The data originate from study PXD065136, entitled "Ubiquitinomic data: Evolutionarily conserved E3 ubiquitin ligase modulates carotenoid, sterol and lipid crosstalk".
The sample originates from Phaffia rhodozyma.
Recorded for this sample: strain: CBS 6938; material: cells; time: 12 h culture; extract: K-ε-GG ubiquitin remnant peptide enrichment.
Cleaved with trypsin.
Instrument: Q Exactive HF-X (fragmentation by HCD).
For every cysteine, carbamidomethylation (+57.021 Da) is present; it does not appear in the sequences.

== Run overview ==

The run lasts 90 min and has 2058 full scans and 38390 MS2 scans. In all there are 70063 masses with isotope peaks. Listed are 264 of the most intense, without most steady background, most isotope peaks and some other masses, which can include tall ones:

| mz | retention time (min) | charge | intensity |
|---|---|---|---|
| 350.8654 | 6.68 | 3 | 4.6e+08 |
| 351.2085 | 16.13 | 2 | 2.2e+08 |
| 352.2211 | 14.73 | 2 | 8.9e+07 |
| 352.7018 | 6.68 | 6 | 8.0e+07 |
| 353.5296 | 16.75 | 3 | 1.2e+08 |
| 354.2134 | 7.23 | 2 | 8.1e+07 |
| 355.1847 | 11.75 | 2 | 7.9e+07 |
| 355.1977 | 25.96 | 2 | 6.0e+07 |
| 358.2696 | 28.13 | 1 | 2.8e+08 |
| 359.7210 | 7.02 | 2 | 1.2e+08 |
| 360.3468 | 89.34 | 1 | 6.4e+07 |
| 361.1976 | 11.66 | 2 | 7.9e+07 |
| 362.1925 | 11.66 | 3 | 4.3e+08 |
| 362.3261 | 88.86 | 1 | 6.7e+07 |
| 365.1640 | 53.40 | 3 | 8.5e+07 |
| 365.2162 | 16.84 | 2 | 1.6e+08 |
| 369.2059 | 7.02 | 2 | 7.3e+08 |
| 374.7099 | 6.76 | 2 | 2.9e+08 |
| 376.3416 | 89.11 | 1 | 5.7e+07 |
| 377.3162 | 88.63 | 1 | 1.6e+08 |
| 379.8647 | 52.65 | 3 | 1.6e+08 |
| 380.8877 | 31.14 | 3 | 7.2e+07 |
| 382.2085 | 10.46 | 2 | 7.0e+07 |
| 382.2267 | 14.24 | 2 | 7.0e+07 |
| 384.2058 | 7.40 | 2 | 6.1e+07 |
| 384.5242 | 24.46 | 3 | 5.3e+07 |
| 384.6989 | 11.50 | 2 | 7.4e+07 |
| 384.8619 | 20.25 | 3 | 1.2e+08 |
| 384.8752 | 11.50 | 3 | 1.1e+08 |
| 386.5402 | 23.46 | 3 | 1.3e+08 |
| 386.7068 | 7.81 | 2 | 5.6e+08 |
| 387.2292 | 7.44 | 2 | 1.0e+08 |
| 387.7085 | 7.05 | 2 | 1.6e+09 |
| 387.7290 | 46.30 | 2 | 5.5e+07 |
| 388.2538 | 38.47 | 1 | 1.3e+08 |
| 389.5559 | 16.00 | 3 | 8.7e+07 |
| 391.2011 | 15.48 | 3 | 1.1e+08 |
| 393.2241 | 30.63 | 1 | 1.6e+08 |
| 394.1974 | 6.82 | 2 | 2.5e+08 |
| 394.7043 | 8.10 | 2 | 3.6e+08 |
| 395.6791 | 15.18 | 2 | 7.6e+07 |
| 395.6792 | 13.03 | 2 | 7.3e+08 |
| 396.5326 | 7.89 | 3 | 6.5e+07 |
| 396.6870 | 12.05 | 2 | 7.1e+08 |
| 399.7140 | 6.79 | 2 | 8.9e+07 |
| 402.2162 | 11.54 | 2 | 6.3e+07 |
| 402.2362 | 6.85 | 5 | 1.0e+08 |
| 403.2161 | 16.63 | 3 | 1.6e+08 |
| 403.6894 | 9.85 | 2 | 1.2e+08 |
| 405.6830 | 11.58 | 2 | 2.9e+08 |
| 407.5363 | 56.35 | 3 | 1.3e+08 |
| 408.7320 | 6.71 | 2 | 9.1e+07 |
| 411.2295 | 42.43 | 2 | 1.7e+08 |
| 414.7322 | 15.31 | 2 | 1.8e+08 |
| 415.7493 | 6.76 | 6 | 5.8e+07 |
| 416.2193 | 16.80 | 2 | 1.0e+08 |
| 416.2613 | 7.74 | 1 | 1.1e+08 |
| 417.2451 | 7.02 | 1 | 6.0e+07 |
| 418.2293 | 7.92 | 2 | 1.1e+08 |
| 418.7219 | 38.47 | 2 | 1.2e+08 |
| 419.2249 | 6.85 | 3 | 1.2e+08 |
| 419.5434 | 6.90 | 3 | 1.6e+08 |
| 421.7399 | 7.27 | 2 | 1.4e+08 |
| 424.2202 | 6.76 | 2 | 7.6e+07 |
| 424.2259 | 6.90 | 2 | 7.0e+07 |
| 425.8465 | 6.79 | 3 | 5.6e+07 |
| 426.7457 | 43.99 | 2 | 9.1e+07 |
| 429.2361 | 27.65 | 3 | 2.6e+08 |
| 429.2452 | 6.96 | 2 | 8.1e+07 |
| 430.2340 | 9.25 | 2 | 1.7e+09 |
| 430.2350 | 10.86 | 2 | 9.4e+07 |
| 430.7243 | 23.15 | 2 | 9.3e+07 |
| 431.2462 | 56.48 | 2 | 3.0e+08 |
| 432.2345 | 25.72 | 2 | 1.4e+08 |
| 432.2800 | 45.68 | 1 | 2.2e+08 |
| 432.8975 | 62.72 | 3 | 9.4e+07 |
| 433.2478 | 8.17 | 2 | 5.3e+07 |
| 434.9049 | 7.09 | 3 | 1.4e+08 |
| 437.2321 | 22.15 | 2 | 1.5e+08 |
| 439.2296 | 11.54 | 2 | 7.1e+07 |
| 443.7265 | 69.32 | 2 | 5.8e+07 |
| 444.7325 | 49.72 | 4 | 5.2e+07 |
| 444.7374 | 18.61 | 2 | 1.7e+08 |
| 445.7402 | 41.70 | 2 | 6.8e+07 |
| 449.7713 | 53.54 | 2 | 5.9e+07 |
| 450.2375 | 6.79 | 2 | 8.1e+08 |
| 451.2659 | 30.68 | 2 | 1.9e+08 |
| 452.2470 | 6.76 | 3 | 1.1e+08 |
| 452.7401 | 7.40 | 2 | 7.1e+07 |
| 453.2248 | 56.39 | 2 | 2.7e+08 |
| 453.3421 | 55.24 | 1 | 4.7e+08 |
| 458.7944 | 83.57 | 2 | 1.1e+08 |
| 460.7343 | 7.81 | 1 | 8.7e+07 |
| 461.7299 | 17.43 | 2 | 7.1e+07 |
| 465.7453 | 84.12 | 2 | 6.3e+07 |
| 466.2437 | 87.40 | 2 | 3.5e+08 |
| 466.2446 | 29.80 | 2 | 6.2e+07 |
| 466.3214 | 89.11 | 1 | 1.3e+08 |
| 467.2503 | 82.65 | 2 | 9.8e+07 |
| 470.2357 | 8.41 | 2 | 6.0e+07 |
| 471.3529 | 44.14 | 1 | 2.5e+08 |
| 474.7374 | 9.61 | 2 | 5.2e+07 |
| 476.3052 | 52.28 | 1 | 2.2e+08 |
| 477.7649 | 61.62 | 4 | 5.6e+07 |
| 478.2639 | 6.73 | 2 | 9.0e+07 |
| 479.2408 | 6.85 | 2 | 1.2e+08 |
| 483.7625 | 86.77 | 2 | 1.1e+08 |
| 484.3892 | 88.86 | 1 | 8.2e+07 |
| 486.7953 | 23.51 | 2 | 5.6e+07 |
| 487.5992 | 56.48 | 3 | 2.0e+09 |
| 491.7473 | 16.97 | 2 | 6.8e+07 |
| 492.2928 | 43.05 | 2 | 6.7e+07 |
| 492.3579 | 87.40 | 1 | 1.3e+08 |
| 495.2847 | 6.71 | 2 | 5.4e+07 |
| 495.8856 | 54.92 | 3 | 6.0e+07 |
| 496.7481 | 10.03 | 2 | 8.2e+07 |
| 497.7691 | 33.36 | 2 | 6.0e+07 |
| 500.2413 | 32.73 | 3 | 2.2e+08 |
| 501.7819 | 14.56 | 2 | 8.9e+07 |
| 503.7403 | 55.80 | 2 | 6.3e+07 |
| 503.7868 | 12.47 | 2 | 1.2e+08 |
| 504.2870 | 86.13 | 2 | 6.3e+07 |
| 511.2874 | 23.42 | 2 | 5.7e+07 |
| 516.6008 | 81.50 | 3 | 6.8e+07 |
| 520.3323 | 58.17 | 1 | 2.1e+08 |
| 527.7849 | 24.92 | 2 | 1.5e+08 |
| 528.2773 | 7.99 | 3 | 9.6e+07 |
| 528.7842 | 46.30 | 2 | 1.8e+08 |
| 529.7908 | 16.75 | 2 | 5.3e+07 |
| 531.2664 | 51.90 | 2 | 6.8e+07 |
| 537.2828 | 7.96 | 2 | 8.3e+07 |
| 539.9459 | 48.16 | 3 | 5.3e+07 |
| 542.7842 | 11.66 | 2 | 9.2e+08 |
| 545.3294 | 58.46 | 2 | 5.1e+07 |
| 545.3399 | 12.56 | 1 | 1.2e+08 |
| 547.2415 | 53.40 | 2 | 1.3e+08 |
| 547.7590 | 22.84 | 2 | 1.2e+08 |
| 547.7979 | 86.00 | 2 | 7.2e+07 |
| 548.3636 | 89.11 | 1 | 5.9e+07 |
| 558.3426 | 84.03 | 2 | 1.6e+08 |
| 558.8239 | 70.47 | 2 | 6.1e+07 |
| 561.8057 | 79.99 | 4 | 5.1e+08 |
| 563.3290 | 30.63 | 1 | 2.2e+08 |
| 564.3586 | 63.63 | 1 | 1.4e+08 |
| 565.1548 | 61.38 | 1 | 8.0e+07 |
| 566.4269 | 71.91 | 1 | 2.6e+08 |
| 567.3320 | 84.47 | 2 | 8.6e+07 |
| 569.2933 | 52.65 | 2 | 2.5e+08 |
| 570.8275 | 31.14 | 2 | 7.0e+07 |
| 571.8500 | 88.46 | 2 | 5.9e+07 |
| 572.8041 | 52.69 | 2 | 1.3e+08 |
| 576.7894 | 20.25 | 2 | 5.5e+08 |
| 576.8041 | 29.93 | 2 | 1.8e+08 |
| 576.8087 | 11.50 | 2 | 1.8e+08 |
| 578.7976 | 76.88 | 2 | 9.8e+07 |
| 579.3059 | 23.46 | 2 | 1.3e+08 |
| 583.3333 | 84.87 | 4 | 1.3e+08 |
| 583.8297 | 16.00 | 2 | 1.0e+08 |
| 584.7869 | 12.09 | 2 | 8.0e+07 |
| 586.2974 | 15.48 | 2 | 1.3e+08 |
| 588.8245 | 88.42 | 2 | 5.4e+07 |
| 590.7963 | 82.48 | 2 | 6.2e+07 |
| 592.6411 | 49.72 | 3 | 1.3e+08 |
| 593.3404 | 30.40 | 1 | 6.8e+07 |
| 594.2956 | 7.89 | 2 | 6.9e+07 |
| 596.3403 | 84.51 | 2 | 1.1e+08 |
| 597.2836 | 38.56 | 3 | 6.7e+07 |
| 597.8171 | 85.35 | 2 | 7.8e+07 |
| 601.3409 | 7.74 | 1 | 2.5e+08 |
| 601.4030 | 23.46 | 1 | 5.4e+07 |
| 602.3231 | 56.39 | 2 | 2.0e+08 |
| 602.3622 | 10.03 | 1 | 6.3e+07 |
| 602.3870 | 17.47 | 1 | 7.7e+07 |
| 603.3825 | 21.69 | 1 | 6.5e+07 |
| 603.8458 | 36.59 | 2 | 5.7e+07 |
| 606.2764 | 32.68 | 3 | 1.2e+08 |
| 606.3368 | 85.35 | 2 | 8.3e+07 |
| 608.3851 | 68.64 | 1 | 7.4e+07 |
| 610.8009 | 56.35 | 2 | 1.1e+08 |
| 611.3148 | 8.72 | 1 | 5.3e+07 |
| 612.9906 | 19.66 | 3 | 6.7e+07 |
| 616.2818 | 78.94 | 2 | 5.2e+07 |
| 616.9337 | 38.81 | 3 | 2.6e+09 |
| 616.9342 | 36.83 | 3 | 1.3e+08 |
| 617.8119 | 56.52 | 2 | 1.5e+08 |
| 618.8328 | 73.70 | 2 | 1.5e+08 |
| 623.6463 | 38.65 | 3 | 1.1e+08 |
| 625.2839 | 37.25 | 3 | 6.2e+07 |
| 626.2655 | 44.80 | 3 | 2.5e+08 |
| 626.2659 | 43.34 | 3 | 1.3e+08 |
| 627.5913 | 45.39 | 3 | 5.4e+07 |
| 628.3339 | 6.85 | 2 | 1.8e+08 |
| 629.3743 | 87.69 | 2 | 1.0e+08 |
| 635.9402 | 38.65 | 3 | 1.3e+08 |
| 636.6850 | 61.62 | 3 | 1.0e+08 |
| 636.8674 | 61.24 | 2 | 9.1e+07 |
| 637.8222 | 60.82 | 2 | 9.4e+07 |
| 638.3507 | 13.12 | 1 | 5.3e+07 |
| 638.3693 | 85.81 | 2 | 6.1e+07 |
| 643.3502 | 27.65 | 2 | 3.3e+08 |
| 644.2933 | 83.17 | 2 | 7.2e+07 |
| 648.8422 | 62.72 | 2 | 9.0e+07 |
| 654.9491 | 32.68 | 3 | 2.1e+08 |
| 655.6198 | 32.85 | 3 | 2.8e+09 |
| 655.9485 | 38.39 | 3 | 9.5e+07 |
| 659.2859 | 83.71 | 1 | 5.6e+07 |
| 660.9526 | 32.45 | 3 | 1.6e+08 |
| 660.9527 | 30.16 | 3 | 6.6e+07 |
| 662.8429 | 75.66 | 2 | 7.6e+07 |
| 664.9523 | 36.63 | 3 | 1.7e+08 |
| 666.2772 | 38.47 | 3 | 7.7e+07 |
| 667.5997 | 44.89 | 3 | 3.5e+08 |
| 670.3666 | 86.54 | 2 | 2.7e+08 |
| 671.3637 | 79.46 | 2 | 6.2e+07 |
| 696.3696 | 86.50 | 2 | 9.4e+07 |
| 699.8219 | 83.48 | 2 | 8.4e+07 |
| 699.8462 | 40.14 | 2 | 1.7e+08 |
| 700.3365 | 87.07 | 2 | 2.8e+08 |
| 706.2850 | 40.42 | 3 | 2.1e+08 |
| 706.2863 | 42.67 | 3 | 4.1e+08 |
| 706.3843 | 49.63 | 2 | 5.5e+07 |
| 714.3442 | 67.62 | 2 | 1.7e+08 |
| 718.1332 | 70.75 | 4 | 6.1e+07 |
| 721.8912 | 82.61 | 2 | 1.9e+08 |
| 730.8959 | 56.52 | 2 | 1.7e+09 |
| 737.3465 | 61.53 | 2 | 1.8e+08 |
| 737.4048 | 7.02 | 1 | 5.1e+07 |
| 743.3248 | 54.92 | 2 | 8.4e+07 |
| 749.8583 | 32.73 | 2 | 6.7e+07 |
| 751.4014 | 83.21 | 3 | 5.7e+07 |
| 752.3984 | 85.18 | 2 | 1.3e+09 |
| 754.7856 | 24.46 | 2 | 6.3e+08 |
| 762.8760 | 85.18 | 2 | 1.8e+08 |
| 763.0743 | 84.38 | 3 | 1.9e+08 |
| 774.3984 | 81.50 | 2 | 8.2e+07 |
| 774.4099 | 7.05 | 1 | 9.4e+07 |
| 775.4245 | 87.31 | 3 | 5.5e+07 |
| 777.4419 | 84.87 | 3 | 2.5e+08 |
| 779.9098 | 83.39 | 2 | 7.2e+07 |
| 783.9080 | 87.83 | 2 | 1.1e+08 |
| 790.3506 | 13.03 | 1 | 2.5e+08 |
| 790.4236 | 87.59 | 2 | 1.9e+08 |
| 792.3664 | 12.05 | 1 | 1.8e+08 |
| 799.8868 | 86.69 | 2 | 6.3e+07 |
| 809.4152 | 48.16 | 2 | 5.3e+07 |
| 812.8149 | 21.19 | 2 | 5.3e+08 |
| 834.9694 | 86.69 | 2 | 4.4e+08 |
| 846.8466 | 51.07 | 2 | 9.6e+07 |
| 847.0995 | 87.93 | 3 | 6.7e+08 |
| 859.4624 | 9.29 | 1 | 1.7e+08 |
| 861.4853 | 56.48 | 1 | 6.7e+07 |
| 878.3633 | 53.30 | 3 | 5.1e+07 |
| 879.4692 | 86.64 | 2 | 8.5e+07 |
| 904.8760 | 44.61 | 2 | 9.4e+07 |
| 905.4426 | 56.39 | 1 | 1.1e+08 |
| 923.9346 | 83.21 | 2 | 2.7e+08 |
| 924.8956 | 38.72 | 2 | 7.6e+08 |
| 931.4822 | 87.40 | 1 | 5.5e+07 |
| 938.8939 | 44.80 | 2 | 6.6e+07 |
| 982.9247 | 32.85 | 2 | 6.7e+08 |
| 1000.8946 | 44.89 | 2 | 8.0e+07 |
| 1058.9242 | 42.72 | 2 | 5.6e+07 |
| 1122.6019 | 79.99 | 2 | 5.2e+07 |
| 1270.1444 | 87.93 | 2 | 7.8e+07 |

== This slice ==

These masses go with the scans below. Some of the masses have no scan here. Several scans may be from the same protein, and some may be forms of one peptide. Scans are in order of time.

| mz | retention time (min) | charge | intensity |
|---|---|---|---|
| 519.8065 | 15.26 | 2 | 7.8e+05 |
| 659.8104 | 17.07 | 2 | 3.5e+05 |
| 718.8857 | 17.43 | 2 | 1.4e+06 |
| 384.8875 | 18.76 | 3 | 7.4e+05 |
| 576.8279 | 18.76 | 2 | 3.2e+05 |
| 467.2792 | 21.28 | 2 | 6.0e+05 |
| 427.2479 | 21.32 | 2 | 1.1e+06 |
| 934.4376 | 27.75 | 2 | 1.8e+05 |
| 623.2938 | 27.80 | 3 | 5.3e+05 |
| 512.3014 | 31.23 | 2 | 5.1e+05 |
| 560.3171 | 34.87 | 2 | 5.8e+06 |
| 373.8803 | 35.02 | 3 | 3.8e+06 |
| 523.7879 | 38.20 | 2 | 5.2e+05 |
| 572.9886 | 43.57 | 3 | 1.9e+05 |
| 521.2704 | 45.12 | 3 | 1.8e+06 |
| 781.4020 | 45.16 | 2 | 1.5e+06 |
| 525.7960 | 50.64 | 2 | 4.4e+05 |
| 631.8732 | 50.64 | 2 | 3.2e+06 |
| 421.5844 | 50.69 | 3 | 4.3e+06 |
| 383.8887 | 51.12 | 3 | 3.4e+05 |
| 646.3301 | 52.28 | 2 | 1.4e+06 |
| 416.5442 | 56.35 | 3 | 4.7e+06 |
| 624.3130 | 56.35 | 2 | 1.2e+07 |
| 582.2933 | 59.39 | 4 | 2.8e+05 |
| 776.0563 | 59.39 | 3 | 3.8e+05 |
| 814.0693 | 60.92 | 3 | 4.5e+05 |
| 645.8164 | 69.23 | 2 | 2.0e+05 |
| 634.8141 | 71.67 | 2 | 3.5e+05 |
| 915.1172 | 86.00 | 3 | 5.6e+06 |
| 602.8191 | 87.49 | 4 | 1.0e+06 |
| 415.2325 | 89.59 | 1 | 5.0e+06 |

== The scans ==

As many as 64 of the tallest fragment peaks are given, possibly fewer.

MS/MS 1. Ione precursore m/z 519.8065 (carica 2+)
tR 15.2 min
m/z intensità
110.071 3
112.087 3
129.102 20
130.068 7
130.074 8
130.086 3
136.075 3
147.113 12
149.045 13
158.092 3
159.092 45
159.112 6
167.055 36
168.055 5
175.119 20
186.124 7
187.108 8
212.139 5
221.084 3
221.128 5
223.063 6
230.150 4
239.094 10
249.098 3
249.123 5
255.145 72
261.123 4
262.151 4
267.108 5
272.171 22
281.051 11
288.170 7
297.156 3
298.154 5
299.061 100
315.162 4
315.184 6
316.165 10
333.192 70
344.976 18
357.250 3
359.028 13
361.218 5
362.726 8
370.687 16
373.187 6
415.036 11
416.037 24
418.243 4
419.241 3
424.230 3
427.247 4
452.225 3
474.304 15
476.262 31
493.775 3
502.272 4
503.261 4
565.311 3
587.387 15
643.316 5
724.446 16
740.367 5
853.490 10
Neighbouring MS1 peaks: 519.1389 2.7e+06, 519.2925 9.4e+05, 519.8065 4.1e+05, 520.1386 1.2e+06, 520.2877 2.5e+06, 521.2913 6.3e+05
Fragment annotation:
175.119,y1 +R
262.151,y2 +S
361.218,y3 +V
474.304,y4 +L
587.387,y5 +L
724.446,y6 +H
362.726,y6++
853.490,y7 +E
427.247,y7++
186.124,b2 +GK
315.162,b3 +E
452.225,b4 +H
565.311,b5 +L
158.092,y1-NH3
418.243,y7-H2O++
297.156,b3-H2O
424.230,a4
110.071,immonium H
112.087,immonium R-NH3
Sequence: GKEHLLVSR
Confidence in the match: almost certain, 99%
Protein: rRNA 2'-O-methyltransferase fibrillarin (A0A0F7SJM5, Phaffia rhodozyma)

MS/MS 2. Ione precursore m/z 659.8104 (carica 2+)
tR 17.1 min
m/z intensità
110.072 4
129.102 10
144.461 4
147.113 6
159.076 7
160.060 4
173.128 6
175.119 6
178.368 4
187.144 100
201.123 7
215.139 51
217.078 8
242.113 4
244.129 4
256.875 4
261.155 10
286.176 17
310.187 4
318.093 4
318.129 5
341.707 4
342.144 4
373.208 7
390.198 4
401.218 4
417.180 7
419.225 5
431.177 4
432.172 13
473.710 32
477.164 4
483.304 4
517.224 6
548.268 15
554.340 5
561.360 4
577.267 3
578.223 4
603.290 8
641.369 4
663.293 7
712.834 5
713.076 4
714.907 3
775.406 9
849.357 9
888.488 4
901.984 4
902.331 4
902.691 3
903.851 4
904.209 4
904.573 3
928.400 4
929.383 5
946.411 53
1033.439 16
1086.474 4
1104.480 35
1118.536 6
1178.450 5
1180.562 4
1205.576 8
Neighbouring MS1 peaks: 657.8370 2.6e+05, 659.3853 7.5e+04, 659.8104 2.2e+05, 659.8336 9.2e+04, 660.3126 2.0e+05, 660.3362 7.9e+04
Fragment annotation:
147.113,y1 +K
261.155,y2 +N
390.198,y3 +E
548.268,y5 +GT
663.293,y6 +D
849.357,y8 +GE
946.411,y9 +P
473.710,y9++
1033.439,y10 +S
517.224,y10++
1104.480,y11 +A
215.139,b2 +TI
286.176,b3 +A
373.208,b4 +S
129.102,y1-H2O
244.129,y2-NH3
928.400,y9-H2O
929.383,y9-NH3
1086.474,y11-H2O
187.144,a2
159.076,int. AS
242.113,int. SPG
Sequence: TIASPGEDGTENK
Confidence in the match: almost certain, 99%
Protein: rRNA 2'-O-methyltransferase fibrillarin (A0A0F7SJM5, Phaffia rhodozyma)

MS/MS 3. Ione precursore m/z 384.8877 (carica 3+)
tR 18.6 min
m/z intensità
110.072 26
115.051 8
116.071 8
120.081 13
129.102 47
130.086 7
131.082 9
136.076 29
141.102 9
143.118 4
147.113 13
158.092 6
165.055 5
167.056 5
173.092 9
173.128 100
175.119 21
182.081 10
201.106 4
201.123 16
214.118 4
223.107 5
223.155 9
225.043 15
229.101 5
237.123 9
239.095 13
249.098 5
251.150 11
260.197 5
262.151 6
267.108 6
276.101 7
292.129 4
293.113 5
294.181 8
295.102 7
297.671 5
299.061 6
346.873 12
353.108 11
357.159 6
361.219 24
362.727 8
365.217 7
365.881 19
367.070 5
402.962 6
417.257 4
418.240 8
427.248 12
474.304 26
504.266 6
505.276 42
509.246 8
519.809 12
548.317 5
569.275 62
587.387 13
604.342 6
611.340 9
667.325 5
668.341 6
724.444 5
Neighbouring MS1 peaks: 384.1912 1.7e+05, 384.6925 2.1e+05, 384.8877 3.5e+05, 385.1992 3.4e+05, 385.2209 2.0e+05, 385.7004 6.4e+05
Compared with scan 1, this peptide measures about 114.04 Da heavier. Recurring here: that scan's y1, y2, y3, y4, y5, y6, y6++ and y7++.
Fragment annotation:
175.119,y1 +R
262.151,y2 +S
361.219,y3 +V
474.304,y4 +L
587.387,y5 +L
724.444,y6 +H
362.727,y6++
427.248,y7++ +E
548.317,y8++ +K[+114.0429]
365.881,y8+++
158.092,y1-NH3
418.240,y7-H2O++
110.072,immonium H
Sequence: GK[+114.0429]EHLLVSR
Confidence in the match: almost certain, 99%
Protein: rRNA 2'-O-methyltransferase fibrillarin (A0A0F7SJM5, Phaffia rhodozyma)

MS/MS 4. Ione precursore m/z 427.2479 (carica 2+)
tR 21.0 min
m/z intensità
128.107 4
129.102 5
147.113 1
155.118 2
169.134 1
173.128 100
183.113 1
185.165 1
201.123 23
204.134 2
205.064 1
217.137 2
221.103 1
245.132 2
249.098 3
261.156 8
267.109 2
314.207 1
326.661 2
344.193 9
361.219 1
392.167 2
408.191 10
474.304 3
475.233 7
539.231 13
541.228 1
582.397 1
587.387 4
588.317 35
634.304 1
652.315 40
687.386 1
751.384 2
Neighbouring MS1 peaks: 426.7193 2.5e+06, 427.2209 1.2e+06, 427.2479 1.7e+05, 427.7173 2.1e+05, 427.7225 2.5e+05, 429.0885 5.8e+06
Compared with scan 1, this peptide measures about 185.12 Da lighter. The peaks in common include that scan's y3, y4 and y5. Shifted by that mass: scan 1's b4 to 267.109 (b2 here).
Fragment annotation:
361.219,y3 +VSR
474.304,y4 +L
587.387,y5 +L
267.109,b2 +EH
344.193,y3-NH3
249.098,b2-H2O
Sequence: EHLLVSR
Confidence in the match: highly likely, 90%
Protein: rRNA 2'-O-methyltransferase fibrillarin (A0A0F7SJM5, Phaffia rhodozyma)
Likely co-fragmented peptide: TVLMM[+15.9949]GGK [z=2] - y1 147.113, b2 201.123, y2 204.134, y3 261.156, b3 314.207, y4 408.191, y5 539.231, y6 652.315, y7 751.384

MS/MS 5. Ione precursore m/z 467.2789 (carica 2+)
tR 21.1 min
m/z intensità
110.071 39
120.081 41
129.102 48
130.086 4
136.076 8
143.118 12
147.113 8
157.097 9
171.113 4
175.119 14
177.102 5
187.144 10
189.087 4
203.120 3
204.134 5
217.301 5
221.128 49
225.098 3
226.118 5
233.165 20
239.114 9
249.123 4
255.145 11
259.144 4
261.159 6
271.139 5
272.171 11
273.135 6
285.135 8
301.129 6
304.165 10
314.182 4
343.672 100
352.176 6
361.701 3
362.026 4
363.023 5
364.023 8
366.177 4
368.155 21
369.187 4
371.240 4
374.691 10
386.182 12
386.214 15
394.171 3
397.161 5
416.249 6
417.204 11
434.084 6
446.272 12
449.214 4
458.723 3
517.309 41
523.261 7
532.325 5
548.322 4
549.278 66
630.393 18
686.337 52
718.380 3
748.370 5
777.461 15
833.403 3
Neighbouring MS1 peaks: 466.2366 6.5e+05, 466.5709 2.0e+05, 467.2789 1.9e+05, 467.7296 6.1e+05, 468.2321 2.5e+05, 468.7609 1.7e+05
Fragment annotation:
147.113,y1 +K
204.134,y2 +G
446.272,y3 +K[+114.0429]
517.309,y4 +A
630.393,y5 +I
777.461,y6 +F
157.097,b2 +GV
304.165,b3 +F
130.086,y1-NH3
129.102,a2
120.081,immonium F
Sequence: GVFIAK[+114.0429]GK
Confidence in the match: almost certain, 99%
Protein: rRNA 2'-O-methyltransferase fibrillarin (A0A0F7SJM5, Phaffia rhodozyma)
Likely co-fragmented peptide: TFHYNPR [z=2] - y1 175.119, b2 249.123, y2 272.171, b3 386.182, y3 386.214, y4 549.278, y5 686.337, y6 833.403

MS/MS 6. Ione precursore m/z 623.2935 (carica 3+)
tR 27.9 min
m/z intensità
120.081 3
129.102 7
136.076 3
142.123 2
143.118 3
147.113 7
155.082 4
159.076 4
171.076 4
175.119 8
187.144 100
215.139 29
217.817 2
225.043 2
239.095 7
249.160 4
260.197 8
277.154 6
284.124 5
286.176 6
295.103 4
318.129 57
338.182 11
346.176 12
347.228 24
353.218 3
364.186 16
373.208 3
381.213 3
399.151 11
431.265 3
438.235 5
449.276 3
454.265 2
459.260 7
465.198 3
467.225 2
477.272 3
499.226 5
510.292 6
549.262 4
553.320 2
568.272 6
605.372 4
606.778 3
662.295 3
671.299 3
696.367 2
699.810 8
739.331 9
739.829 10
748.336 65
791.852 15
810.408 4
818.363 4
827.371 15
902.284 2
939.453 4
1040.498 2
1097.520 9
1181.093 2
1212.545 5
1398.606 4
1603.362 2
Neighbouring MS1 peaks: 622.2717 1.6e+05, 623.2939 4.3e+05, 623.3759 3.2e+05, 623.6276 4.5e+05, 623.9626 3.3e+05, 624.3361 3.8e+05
Compared with scan 2, this peptide measures about 549.25 Da heavier. The peaks in common include that scan's b2, b3 and b4. Shifted by that mass: scan 2's y1 to 696.367 (y5 here), y2 to 810.408 (y6 here), y3 to 939.453 (y7 here), y5 to 1097.520 (y9 here), y6 to 1212.545 (y10 here).
Fragment annotation:
175.119,y1 +R
338.182,y2 +Y
467.225,y3 +E
568.272,y4 +T
696.367,y5 +K
810.408,y6 +N
939.453,y7 +E
1040.498,y8 +T
1097.520,y9 +G
549.262,y9++
1212.545,y10 +D
606.778,y10++
671.299,y11++ +E
1398.606,y12 +G
699.810,y12++
748.336,y13++ +P
791.852,y14++ +S
827.371,y15++ +A
215.139,b2 +TI
286.176,b3 +A
373.208,b4 +S
662.295,y11-H2O++
739.331,y13-H2O++
739.829,y13-NH3++
818.363,y15-H2O++
187.144,a2
155.082,int. PG
159.076,int. AS
284.124,int. PGE
399.151,int. PGED
136.076,immonium Y
Sequence: TIASPGEDGTENKTEYR
Confidence in the match: almost certain, 99%
Protein: rRNA 2'-O-methyltransferase fibrillarin (A0A0F7SJM5, Phaffia rhodozyma)

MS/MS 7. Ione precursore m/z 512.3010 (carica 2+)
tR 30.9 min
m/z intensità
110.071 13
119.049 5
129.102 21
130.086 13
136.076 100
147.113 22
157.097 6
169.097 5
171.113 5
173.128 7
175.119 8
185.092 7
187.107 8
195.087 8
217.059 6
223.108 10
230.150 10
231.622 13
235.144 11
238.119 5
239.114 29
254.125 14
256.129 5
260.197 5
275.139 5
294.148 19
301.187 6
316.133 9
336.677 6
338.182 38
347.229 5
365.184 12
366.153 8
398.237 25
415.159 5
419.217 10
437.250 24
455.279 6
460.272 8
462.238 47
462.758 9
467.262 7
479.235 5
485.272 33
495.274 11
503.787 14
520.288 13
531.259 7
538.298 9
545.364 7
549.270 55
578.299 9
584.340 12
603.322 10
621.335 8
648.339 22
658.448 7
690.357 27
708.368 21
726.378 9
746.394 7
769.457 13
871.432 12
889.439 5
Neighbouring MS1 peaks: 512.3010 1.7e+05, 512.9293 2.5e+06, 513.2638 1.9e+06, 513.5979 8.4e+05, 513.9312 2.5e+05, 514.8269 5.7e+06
Fragment annotation:
147.113,y1 +K
260.197,y2 +I
347.229,y3 +S
545.364,y5 +VV
658.448,y6 +I
455.279,y9++ +GGH
366.153,b4
479.235,b5 +I
578.299,b6 +V
129.102,y1-H2O
130.086,y1-NH3
746.394,b8-H2O
503.787,p-NH3++
110.071,immonium H
Sequence: NGGHIVVSIK
Confidence in the match: highly likely, 90%
Protein: rRNA 2'-O-methyltransferase fibrillarin (A0A0F7SJM5, Phaffia rhodozyma)
Likely co-fragmented peptide: THVVTTSYVSPAM[+15.9949]K [z=3] - b2 239.114, y2 294.148, b3 338.182, y3 365.184, b4 437.250, y4 462.238, b5 538.298, y5 549.270, y6 648.339, b7 726.378, b8 889.439

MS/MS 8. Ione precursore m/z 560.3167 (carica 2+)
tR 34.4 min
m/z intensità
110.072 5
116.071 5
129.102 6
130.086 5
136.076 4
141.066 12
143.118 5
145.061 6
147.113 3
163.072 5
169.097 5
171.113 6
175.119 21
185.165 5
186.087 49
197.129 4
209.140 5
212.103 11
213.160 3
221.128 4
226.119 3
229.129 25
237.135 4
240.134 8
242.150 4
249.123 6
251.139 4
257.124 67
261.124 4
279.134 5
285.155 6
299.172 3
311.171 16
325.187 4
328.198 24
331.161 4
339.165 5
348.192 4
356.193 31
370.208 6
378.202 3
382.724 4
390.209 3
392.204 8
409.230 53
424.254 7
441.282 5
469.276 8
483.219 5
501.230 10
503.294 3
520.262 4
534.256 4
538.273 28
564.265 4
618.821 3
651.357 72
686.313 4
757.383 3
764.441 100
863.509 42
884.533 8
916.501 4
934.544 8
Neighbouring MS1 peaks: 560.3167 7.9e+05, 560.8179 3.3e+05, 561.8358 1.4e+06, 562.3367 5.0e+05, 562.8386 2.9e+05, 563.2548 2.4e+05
Fragment annotation:
175.119,y1 +R
409.230,y3 +PH
538.273,y4 +E
651.357,y5 +L
764.441,y6 +I
382.724,y6++
863.509,y7 +V
934.544,y8 +A
503.294,y9++ +A
186.087,b3 +GGA
257.124,b4 +A
356.193,b5 +V
469.276,b6 +I
392.204,y3-NH3
520.262,y4-H2O
229.129,a4
328.198,a5
441.282,a6
143.118,int. AV-CO
171.113,int. AV
185.165,int. VI-CO
213.160,int. VI
242.150,int. AAV
299.172,int. GAAV
110.072,immonium H
Sequence: GGAAVILEPHR
Confidence in the match: almost certain, 99%
Protein: rRNA 2'-O-methyltransferase fibrillarin (A0A0F7SJM5, Phaffia rhodozyma)

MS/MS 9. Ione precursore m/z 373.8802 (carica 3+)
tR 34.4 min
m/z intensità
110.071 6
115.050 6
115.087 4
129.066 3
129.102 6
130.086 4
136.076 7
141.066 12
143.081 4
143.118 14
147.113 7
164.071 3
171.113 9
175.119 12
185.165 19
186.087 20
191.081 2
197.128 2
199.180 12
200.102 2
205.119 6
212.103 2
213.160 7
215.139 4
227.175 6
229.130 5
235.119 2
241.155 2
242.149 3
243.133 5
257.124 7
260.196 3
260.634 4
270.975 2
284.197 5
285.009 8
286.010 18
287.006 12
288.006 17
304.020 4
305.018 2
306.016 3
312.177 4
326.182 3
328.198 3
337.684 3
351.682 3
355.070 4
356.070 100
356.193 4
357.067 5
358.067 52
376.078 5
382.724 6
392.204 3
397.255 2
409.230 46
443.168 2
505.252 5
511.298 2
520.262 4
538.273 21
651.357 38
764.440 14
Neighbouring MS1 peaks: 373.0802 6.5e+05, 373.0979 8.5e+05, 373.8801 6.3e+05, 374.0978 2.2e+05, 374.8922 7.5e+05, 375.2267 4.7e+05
Same neutral mass as scan 8, at another charge and at about the same time. Recurring here: that scan's b4, b5, y1, y3, y4, y5, y6 and y6++.
Fragment annotation:
175.119,y1 +R
312.177,y2 +H
409.230,y3 +P
205.119,y3++
538.273,y4 +E
651.357,y5 +L
326.182,y5++
764.440,y6 +I
382.724,y6++
115.050,b2 +GG
186.087,b3 +A
257.124,b4 +A
356.193,b5 +V
392.204,y3-NH3
520.262,y4-H2O
260.634,y4-H2O++
229.130,a4
328.198,a5
200.102,int. GAA
242.149,int. AAV
284.197,int. AVI
110.071,immonium H
Sequence: GGAAVILEPHR
Confidence in the match: almost certain, 99%
Protein: rRNA 2'-O-methyltransferase fibrillarin (A0A0F7SJM5, Phaffia rhodozyma)

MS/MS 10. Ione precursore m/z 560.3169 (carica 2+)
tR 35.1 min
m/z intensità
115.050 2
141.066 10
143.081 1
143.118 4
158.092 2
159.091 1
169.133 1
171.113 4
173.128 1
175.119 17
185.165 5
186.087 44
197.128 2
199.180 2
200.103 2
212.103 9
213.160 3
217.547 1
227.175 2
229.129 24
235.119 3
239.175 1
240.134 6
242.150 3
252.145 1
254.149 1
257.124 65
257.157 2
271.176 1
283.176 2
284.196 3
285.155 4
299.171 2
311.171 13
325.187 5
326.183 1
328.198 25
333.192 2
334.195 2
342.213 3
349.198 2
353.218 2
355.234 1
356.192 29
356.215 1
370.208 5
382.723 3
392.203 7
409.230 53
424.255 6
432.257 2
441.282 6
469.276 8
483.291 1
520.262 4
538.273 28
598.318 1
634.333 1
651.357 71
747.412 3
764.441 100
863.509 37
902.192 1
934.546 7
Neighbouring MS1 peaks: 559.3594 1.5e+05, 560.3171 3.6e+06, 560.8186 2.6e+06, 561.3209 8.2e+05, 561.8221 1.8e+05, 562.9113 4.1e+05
Same precursor as scan 8. Recurring here: scan 8's y1, y3, y4, y5, y6, y6++, y7 and y8.
Fragment annotation:
175.119,y1 +R
409.230,y3 +PH
538.273,y4 +E
651.357,y5 +L
326.183,y5++
764.441,y6 +I
382.723,y6++
863.509,y7 +V
432.257,y7++
934.546,y8 +A
115.050,b2 +GG
186.087,b3 +A
257.124,b4 +A
356.192,b5 +V
469.276,b6 +I
392.203,y3-NH3
520.262,y4-H2O
634.333,y5-NH3
747.412,y6-NH3
158.092,a3
229.129,a4
328.198,a5
441.282,a6
143.081,int. AA
143.118,int. AV-CO
171.113,int. AV
185.165,int. VI-CO
199.180,int. IL-CO
200.103,int. GAA
213.160,int. VI
227.175,int. IL
235.119,int. PH
242.150,int. AAV
284.196,int. AVI
299.171,int. GAAV
355.234,int. AAVI
356.215,int. ILE
Sequence: GGAAVILEPHR
Confidence in the match: almost certain, 99%
Protein: rRNA 2'-O-methyltransferase fibrillarin (A0A0F7SJM5, Phaffia rhodozyma)

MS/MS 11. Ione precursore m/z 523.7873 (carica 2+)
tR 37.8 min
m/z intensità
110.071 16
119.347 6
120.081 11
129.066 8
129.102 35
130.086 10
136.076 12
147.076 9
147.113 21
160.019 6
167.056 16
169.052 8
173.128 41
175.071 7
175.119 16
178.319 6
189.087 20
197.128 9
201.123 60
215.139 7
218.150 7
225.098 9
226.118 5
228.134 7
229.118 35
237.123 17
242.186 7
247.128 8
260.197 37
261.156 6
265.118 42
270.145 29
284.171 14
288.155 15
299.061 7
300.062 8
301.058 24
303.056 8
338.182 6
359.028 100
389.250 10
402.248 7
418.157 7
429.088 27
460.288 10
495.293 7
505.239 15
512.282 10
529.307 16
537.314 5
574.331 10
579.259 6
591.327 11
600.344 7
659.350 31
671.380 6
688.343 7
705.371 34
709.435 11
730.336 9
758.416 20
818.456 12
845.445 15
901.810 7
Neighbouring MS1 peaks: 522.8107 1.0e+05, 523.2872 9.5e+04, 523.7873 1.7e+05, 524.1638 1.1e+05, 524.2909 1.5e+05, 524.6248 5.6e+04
Fragment annotation:
147.113,y1 +K
389.250,y2 +K[+114.0429]
460.288,y3 +A
591.327,y4 +M
705.371,y5 +N
818.456,y6 +I
229.118,b2 +DL
129.102,y1-H2O
130.086,y1-NH3
688.343,y5-NH3
201.123,a2
Sequence: DLINMAK[+114.0429]K
Confidence in the match: almost certain, 99%
Protein: rRNA 2'-O-methyltransferase fibrillarin (A0A0F7SJM5, Phaffia rhodozyma)

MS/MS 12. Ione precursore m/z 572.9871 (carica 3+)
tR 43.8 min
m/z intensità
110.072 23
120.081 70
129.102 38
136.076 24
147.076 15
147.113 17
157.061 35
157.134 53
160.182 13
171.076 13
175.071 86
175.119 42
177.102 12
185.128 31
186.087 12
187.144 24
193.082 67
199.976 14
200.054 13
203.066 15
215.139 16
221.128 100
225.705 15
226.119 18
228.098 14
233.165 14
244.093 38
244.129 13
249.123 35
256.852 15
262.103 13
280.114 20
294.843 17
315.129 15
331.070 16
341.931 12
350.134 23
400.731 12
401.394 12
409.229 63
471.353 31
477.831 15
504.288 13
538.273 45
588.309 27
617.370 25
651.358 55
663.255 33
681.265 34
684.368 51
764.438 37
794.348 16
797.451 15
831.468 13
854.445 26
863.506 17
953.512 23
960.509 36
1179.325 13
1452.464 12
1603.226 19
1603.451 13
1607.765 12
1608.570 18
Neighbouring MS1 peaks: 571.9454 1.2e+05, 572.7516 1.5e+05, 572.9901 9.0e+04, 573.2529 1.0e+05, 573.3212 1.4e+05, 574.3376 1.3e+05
Relative to scan 10, this peptide measures about 597.32 Da heavier. Recurring here: scan 10's y1, y3, y4, y5, y6 and y7. Shifted by that mass: that scan's b4 to 854.445 (b10 here), b5 to 953.512 (b11 here).
Fragment annotation:
175.119,y1 +R
409.229,y3 +PH
538.273,y4 +E
651.358,y5 +L
764.438,y6 +I
863.506,y7 +V
854.445,b10
953.512,b11 +V
110.072,immonium H
Sequence: AGVGAK[+114.0429]GGAAVILEPHR
Confidence in the match: highly likely, 90%
Protein: rRNA 2'-O-methyltransferase fibrillarin (A0A0F7SJM5, Phaffia rhodozyma)

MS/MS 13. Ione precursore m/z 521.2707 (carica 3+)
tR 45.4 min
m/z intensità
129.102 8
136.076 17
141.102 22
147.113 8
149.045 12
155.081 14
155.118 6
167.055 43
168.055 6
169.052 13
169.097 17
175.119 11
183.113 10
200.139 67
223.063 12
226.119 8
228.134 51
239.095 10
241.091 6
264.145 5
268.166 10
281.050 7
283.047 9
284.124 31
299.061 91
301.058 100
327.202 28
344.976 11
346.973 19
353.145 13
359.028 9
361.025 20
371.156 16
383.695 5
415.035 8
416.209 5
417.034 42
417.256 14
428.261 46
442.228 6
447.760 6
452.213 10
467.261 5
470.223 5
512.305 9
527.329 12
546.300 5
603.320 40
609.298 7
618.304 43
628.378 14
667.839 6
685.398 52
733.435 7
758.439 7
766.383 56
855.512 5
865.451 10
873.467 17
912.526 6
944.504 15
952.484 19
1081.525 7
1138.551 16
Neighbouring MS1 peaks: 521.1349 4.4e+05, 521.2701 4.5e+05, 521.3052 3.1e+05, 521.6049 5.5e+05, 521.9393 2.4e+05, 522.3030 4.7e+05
Fragment annotation:
175.119,y1 +R
417.256,y2 +K[+114.0429]
546.300,y3 +E
603.320,y4 +G
766.383,y5 +Y
383.695,y5++
865.451,y6 +V
952.484,y7 +S
1081.525,y8 +E
1138.551,y9 +G
618.304,y10++ +P
667.839,y11++ +V
228.134,b2 +NL
327.202,b3 +V
609.298,y10-H2O++
200.139,a2
284.124,int. PGE
371.156,int. PGES
470.223,int. PGESV
136.076,immonium Y
Sequence: NLVPGESVYGEK[+114.0429]R
Confidence in the match: almost certain, 99%
Protein: rRNA 2'-O-methyltransferase fibrillarin (A0A0F7SJM5, Phaffia rhodozyma)

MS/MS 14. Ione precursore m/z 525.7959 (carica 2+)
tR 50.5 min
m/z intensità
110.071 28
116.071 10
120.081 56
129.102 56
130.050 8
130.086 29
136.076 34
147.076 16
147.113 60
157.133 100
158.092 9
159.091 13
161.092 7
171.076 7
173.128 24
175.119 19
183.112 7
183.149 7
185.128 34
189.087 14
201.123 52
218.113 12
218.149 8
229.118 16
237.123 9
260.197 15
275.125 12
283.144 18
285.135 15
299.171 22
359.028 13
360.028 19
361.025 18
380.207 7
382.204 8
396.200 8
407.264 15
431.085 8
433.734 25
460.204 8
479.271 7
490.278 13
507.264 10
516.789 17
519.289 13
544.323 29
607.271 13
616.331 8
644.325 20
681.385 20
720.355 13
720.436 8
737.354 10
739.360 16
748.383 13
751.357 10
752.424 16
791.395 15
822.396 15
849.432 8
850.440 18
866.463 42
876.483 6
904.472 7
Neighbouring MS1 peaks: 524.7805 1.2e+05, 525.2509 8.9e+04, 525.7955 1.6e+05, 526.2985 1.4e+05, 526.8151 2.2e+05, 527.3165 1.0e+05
Fragment annotation:
147.113,y1 +K
260.197,y2 +L
407.264,y3 +F
544.323,y4 +H
681.385,y5 +H
752.424,y6 +A
866.463,y7 +N
433.734,y7++
490.278,y8++ +L
185.128,b2 +AL
299.171,b3 +N
507.264,b5 +AH
644.325,b6 +H
791.395,b7 +F
396.200,b7++
904.472,b8 +L
129.102,y1-H2O
130.086,y1-NH3
849.432,y7-NH3
157.133,a2
479.271,a5
616.331,a6
876.483,a8
516.789,p-H2O++
275.125,int. HH
285.135,int. HF
460.204,int. NAHH
110.071,immonium H
120.081,immonium F
Sequence: ALNAHHFLK
Confidence in the match: almost certain, 99%
Protein: rRNA 2'-O-methyltransferase fibrillarin (A0A0F7SJM5, Phaffia rhodozyma)

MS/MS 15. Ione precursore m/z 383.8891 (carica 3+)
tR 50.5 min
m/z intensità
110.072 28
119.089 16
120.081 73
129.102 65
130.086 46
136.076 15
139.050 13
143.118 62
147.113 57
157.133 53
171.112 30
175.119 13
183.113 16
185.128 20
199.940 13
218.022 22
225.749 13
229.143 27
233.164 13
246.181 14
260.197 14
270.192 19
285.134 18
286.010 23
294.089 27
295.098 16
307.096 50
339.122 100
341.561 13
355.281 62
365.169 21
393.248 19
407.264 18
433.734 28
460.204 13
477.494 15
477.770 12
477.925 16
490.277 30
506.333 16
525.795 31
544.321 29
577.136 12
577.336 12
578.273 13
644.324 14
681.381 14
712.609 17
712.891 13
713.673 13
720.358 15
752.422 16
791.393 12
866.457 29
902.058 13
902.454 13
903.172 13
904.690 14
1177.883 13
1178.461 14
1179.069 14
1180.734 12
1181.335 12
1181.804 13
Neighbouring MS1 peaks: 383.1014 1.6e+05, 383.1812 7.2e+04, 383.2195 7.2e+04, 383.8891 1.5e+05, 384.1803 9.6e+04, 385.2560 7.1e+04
Against scan 14, the neutral mass is about 99.07 Da heavier. Shared peaks include scan 14's y2, y3, y4, y5, y6, y7, y7++ and y8++.
Fragment annotation:
147.113,y1 +K
260.197,y2 +L
407.264,y3 +F
544.321,y4 +H
681.381,y5 +H
752.422,y6 +A
866.457,y7 +N
433.734,y7++
490.277,y8++ +L
525.795,y9++ +A
171.112,b2 +VA
129.102,y1-H2O
130.086,y1-NH3
143.118,a2
460.204,int. NAHH
110.072,immonium H
120.081,immonium F
Sequence: VALNAHHFLK
Confidence in the match: almost certain, 99%
Protein: rRNA 2'-O-methyltransferase fibrillarin (A0A0F7SJM5, Phaffia rhodozyma)

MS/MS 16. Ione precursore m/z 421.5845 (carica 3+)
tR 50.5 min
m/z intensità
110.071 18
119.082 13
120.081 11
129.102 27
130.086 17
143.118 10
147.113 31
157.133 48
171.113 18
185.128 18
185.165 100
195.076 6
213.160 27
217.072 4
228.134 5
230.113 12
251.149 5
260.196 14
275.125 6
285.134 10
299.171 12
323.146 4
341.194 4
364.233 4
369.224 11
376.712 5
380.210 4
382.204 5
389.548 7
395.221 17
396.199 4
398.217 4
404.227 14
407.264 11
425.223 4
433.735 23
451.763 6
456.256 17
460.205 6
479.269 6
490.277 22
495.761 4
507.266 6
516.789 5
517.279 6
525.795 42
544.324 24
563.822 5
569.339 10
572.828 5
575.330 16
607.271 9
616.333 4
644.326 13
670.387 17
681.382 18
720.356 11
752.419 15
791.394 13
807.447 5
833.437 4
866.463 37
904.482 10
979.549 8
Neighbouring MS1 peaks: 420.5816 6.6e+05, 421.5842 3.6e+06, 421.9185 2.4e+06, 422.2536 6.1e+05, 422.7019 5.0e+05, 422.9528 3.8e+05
Against scan 15, this peptide measures about 113.09 Da heavier. Shared peaks include scan 15's y3, y4, y5, y6, y7, y7++, y8++ and y9++.
Fragment annotation:
147.113,y1 +K
260.196,y2 +L
407.264,y3 +F
544.324,y4 +H
681.382,y5 +H
341.194,y5++
752.419,y6 +A
376.712,y6++
866.463,y7 +N
433.735,y7++
979.549,y8 +L
490.277,y8++
525.795,y9++ +A
575.330,y10++ +V
213.160,b2 +IV
129.102,y1-H2O
130.086,y1-NH3
425.223,y7-NH3++
517.279,y9-NH3++
185.165,a2
143.118,int. VA-CO
157.133,int. AL-CO
171.113,int. VA
185.128,int. AL
228.134,int. LN
275.125,int. HH
285.134,int. HF
299.171,int. ALN
323.146,int. NAH
398.217,int. HFL
460.205,int. NAHH
110.071,immonium H
120.081,immonium F
Sequence: IVALNAHHFLK
Confidence in the match: almost certain, 99%
Protein: rRNA 2'-O-methyltransferase fibrillarin (A0A0F7SJM5, Phaffia rhodozyma)

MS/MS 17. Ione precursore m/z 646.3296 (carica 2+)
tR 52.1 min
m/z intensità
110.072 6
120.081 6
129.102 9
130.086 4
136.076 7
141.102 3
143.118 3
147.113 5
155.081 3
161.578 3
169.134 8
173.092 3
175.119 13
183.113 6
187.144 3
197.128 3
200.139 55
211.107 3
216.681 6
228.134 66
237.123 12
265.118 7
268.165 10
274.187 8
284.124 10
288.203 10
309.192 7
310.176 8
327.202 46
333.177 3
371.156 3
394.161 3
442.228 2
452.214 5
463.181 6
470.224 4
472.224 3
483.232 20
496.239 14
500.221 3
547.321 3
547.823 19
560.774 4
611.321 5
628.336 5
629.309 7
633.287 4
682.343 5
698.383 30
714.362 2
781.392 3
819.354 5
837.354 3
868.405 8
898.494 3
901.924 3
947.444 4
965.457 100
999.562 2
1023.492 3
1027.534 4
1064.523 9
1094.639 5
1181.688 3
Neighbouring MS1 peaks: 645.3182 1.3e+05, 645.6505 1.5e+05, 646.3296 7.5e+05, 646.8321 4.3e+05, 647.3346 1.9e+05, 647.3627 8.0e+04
Relative to scan 13, this peptide measures about 270.15 Da lighter. Shared peaks include that scan's b2 and b3. Shifted by that mass: that scan's y2 to 147.113 (y1 here), y4 to 333.177 (y3 here), y5 to 496.239 (y4 here), y7 to 682.343 (y6 here), y9 to 868.405 (y8 here).
Fragment annotation:
147.113,y1 +K
333.177,y3 +GE
496.239,y4 +Y
682.343,y6 +SV
868.405,y8 +GE
965.457,y9 +P
483.232,y9++
1064.523,y10 +V
228.134,b2 +NL
327.202,b3 +V
129.102,y1-H2O
130.086,y1-NH3
947.444,y9-H2O
211.107,b2-NH3
309.192,b3-H2O
310.176,b3-NH3
200.139,a2
155.081,int. PG
169.134,int. VP-CO
197.128,int. VP
284.124,int. PGE
371.156,int. PGES
470.224,int. PGESV
633.287,int. PGESVY
136.076,immonium Y
Sequence: NLVPGESVYGEK
Confidence in the match: almost certain, 99%
Protein: rRNA 2'-O-methyltransferase fibrillarin (A0A0F7SJM5, Phaffia rhodozyma)

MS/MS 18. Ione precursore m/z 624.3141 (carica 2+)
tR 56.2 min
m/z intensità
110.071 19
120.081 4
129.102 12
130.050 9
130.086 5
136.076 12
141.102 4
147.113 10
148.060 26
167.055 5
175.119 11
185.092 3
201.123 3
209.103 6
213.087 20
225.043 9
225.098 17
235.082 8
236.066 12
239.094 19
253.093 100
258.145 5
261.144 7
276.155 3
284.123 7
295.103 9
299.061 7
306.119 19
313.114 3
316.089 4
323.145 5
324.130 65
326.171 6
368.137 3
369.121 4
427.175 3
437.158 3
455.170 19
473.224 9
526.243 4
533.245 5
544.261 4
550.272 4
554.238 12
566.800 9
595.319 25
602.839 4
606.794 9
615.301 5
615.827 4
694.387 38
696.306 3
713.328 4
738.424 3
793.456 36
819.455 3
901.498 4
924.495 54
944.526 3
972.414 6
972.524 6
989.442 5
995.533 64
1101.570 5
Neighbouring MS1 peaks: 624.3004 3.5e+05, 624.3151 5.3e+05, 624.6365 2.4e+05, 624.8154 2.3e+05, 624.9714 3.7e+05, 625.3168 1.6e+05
Fragment annotation:
175.119,y1 +R
595.319,y5
694.387,y6 +V
793.456,y7 +V
924.495,y8 +M
995.533,y9 +A
566.800,y10++ +H
253.093,b2 +DH
324.130,b3 +A
455.170,b4 +M
554.238,b5 +V
235.082,b2-H2O
306.119,b3-H2O
437.158,b4-H2O
225.098,a2
427.175,a4
526.243,a5
615.301,p-H2O++
209.103,int. HA
110.071,immonium H
136.076,immonium Y
Sequence: DHAMVVGSYLR
Confidence in the match: almost certain, 99%
Protein: rRNA 2'-O-methyltransferase fibrillarin (A0A0F7SJM5, Phaffia rhodozyma)

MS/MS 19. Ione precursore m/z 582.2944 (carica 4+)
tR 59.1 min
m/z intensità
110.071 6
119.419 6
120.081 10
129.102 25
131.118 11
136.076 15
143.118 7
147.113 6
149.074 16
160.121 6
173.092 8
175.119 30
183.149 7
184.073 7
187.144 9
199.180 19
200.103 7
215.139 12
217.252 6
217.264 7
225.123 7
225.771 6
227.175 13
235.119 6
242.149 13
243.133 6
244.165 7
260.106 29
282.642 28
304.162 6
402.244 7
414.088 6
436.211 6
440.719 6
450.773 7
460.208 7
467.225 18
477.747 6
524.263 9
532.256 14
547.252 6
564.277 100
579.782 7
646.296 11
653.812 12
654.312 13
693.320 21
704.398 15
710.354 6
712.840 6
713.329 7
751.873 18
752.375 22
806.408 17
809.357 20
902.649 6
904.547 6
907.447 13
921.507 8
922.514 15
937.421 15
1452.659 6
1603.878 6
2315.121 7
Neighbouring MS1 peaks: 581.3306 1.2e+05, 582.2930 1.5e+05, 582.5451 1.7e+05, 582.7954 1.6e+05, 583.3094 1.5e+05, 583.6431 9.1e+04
Fragment annotation:
175.119,y1 +R
304.162,y2 +E
467.225,y3 +Y
564.277,y4 +P
282.642,y4++
693.320,y5 +E
806.408,y6 +L
907.447,y7 +T
260.106,b2 +MQ
653.812,b11++
436.211,b11+++
710.354,b12++ +L
547.252,y4-NH3
751.873,b13-H2O++
752.375,b13-NH3++
187.144,int. LT-CO
200.103,int. QA
215.139,int. LT
225.123,int. LE-H2O
235.119,int. PH
242.149,int. QL
243.133,int. LE
110.071,immonium H
136.076,immonium Y
654.312,b11++ 13C
Sequence: MQAENIKPHEQLTLEPYER
Confidence in the match: almost certain, 99%
Protein: rRNA 2'-O-methyltransferase fibrillarin (A0A0F7SJM5, Phaffia rhodozyma)
Likely co-fragmented peptide: LLQYNPMER [z=2] - b2 227.175, y4 532.256, y5 646.296, y6 809.357, y7 937.421

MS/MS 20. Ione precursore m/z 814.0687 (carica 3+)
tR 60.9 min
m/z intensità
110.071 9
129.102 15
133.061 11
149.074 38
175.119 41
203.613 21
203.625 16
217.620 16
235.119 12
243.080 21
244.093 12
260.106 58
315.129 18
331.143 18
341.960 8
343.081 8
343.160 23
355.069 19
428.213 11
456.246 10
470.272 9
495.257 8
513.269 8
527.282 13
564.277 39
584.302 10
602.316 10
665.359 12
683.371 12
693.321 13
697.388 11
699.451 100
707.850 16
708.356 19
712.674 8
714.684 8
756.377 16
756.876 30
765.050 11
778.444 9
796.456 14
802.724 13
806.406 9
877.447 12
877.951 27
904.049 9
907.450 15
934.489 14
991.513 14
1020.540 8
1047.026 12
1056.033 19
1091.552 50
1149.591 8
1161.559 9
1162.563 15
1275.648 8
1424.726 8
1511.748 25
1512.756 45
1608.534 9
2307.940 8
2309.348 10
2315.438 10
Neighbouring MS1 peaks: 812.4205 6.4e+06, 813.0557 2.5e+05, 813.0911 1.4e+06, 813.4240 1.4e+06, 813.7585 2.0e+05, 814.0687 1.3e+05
Relative to scan 19, this peptide measures about 114.04 Da heavier. The peaks in common include scan 19's b2, y1, y4, y5, y6 and y7.
Fragment annotation:
175.119,y1 +R
564.277,y4 +PYE
693.321,y5 +E
806.406,y6 +L
907.450,y7 +T
1020.540,y8 +L
707.850,y11++ +HEQ
1511.748,y12 +P
756.377,y12++
877.447,y13++ +K[+114.0429]
260.106,b2 +MQ
331.143,b3 +A
1047.026,y16-NH3++
243.080,b2-NH3
315.129,int. AEN
428.213,int. AENI
470.272,int. NIK[+114.0429]
110.071,immonium H
708.356,y11++ 13C
1512.756,y12 13C
Sequence: MQAENIK[+114.0429]PHEQLTLEPYER
Confidence in the match: almost certain, 99%
Protein: rRNA 2'-O-methyltransferase fibrillarin (A0A0F7SJM5, Phaffia rhodozyma)

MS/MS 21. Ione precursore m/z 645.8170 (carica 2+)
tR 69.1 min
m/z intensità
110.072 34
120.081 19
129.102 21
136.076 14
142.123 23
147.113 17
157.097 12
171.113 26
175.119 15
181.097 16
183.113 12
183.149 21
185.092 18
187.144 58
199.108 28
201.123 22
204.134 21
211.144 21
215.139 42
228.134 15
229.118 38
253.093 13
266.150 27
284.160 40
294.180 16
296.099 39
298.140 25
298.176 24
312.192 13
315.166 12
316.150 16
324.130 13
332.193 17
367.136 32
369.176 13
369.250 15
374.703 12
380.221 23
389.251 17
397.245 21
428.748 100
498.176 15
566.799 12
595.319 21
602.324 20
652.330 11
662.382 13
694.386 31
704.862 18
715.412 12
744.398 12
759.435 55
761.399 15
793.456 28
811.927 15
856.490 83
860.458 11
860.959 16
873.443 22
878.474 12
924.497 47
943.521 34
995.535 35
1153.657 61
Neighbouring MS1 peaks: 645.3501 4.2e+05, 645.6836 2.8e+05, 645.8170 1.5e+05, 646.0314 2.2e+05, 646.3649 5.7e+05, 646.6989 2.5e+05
Against scan 18, the neutral mass is about 43.01 Da heavier. Recurring here: that scan's y1, y5, y6, y7, y8, y9 and y10++. Moved by the same mass: that scan's b2 to 296.099, b3 to 367.136, b4 to 498.176.
Fragment annotation:
175.119,y1 +R
595.319,y5
694.386,y6 +V
793.456,y7 +V
924.497,y8 +M
995.535,y9 +A
566.799,y10++ +H
296.099,b2 +[+43.0058]-DH
367.136,b3 +A
498.176,b4 +M
110.072,immonium H
136.076,immonium Y
Sequence: [+43.0058]-DHAMVVGSYLR
Confidence in the match: more likely than not, 80%
Protein: rRNA 2'-O-methyltransferase fibrillarin (A0A0F7SJM5, Phaffia rhodozyma), if the peptide is right

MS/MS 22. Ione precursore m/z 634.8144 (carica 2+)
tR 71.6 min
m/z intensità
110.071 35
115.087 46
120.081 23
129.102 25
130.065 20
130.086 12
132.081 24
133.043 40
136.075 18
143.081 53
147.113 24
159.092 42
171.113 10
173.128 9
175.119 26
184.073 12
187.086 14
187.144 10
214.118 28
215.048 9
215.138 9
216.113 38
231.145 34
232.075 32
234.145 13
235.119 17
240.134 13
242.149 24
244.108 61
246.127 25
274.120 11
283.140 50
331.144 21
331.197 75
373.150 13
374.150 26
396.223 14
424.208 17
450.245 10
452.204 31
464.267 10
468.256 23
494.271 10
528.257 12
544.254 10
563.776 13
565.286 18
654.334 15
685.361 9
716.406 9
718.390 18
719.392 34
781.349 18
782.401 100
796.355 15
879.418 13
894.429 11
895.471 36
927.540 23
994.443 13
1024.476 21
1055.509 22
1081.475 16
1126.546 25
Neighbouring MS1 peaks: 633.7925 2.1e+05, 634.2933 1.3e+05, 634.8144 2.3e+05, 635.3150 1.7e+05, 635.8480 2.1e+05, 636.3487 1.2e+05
Fragment annotation: nothing assigned
Sequence: no confident match

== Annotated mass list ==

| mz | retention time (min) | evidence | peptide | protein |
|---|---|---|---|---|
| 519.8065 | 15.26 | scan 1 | GKEHLLVSR | rRNA 2'-O-methyltransferase fibrillarin (A0A0F7SJM5) |
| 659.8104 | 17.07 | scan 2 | TIASPGEDGTENK | rRNA 2'-O-methyltransferase fibrillarin (A0A0F7SJM5) |
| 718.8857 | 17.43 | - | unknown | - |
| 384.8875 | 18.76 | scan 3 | GK[+114.0429]EHLLVSR | rRNA 2'-O-methyltransferase fibrillarin (A0A0F7SJM5) |
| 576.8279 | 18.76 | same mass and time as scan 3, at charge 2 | GK[+114.0429]EHLLVSR | rRNA 2'-O-methyltransferase fibrillarin (A0A0F7SJM5) |
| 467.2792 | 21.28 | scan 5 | GVFIAK[+114.0429]GK | rRNA 2'-O-methyltransferase fibrillarin (A0A0F7SJM5) |
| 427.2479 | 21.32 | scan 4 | EHLLVSR | rRNA 2'-O-methyltransferase fibrillarin (A0A0F7SJM5) |
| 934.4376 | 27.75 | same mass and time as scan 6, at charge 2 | TIASPGEDGTENKTEYR | rRNA 2'-O-methyltransferase fibrillarin (A0A0F7SJM5) |
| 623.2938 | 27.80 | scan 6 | TIASPGEDGTENKTEYR | rRNA 2'-O-methyltransferase fibrillarin (A0A0F7SJM5) |
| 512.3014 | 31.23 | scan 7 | NGGHIVVSIK | rRNA 2'-O-methyltransferase fibrillarin (A0A0F7SJM5) |
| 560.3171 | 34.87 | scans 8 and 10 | GGAAVILEPHR | rRNA 2'-O-methyltransferase fibrillarin (A0A0F7SJM5) |
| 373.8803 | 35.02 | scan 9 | GGAAVILEPHR | rRNA 2'-O-methyltransferase fibrillarin (A0A0F7SJM5) |
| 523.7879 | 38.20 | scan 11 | DLINMAK[+114.0429]K | rRNA 2'-O-methyltransferase fibrillarin (A0A0F7SJM5) |
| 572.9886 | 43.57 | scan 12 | AGVGAK[+114.0429]GGAAVILEPHR | rRNA 2'-O-methyltransferase fibrillarin (A0A0F7SJM5) |
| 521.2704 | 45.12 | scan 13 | NLVPGESVYGEK[+114.0429]R | rRNA 2'-O-methyltransferase fibrillarin (A0A0F7SJM5) |
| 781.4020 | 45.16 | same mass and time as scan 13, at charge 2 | NLVPGESVYGEK[+114.0429]R | rRNA 2'-O-methyltransferase fibrillarin (A0A0F7SJM5) |
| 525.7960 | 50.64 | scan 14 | ALNAHHFLK | rRNA 2'-O-methyltransferase fibrillarin (A0A0F7SJM5) |
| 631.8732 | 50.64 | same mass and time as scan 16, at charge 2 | IVALNAHHFLK | rRNA 2'-O-methyltransferase fibrillarin (A0A0F7SJM5) |
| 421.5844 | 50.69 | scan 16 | IVALNAHHFLK | rRNA 2'-O-methyltransferase fibrillarin (A0A0F7SJM5) |
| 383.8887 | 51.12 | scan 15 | VALNAHHFLK | rRNA 2'-O-methyltransferase fibrillarin (A0A0F7SJM5) |
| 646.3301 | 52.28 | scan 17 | NLVPGESVYGEK | rRNA 2'-O-methyltransferase fibrillarin (A0A0F7SJM5) |
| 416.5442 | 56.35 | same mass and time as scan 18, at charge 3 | DHAMVVGSYLR | rRNA 2'-O-methyltransferase fibrillarin (A0A0F7SJM5) |
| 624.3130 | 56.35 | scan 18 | DHAMVVGSYLR | rRNA 2'-O-methyltransferase fibrillarin (A0A0F7SJM5) |
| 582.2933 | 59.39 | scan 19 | MQAENIKPHEQLTLEPYER | rRNA 2'-O-methyltransferase fibrillarin (A0A0F7SJM5) |
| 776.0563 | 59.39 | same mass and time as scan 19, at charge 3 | MQAENIKPHEQLTLEPYER | rRNA 2'-O-methyltransferase fibrillarin (A0A0F7SJM5) |
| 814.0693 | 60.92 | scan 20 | MQAENIK[+114.0429]PHEQLTLEPYER | rRNA 2'-O-methyltransferase fibrillarin (A0A0F7SJM5) |
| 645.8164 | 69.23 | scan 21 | [+43.0058]-DHAMVVGSYLR (uncertain) | rRNA 2'-O-methyltransferase fibrillarin (A0A0F7SJM5), if the peptide is right |
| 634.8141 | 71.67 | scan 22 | unknown | - |
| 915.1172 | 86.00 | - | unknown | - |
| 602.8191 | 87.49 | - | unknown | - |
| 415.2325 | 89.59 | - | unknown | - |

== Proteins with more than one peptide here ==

- Scans 1, 2, 3, 4, 5, 6, 7, 8, 9, 10, 11, 12, 13, 14, 15, 16, 17, 18, 19 and 20: 16 peptides of rRNA 2'-O-methyltransferase fibrillarin (A0A0F7SJM5, Phaffia rhodozyma). These scans cover residues 79-95, 98-125, 127-143, 207-214, 253-273 and 294-323 of its 325 residues. Scan 21 may belong here too.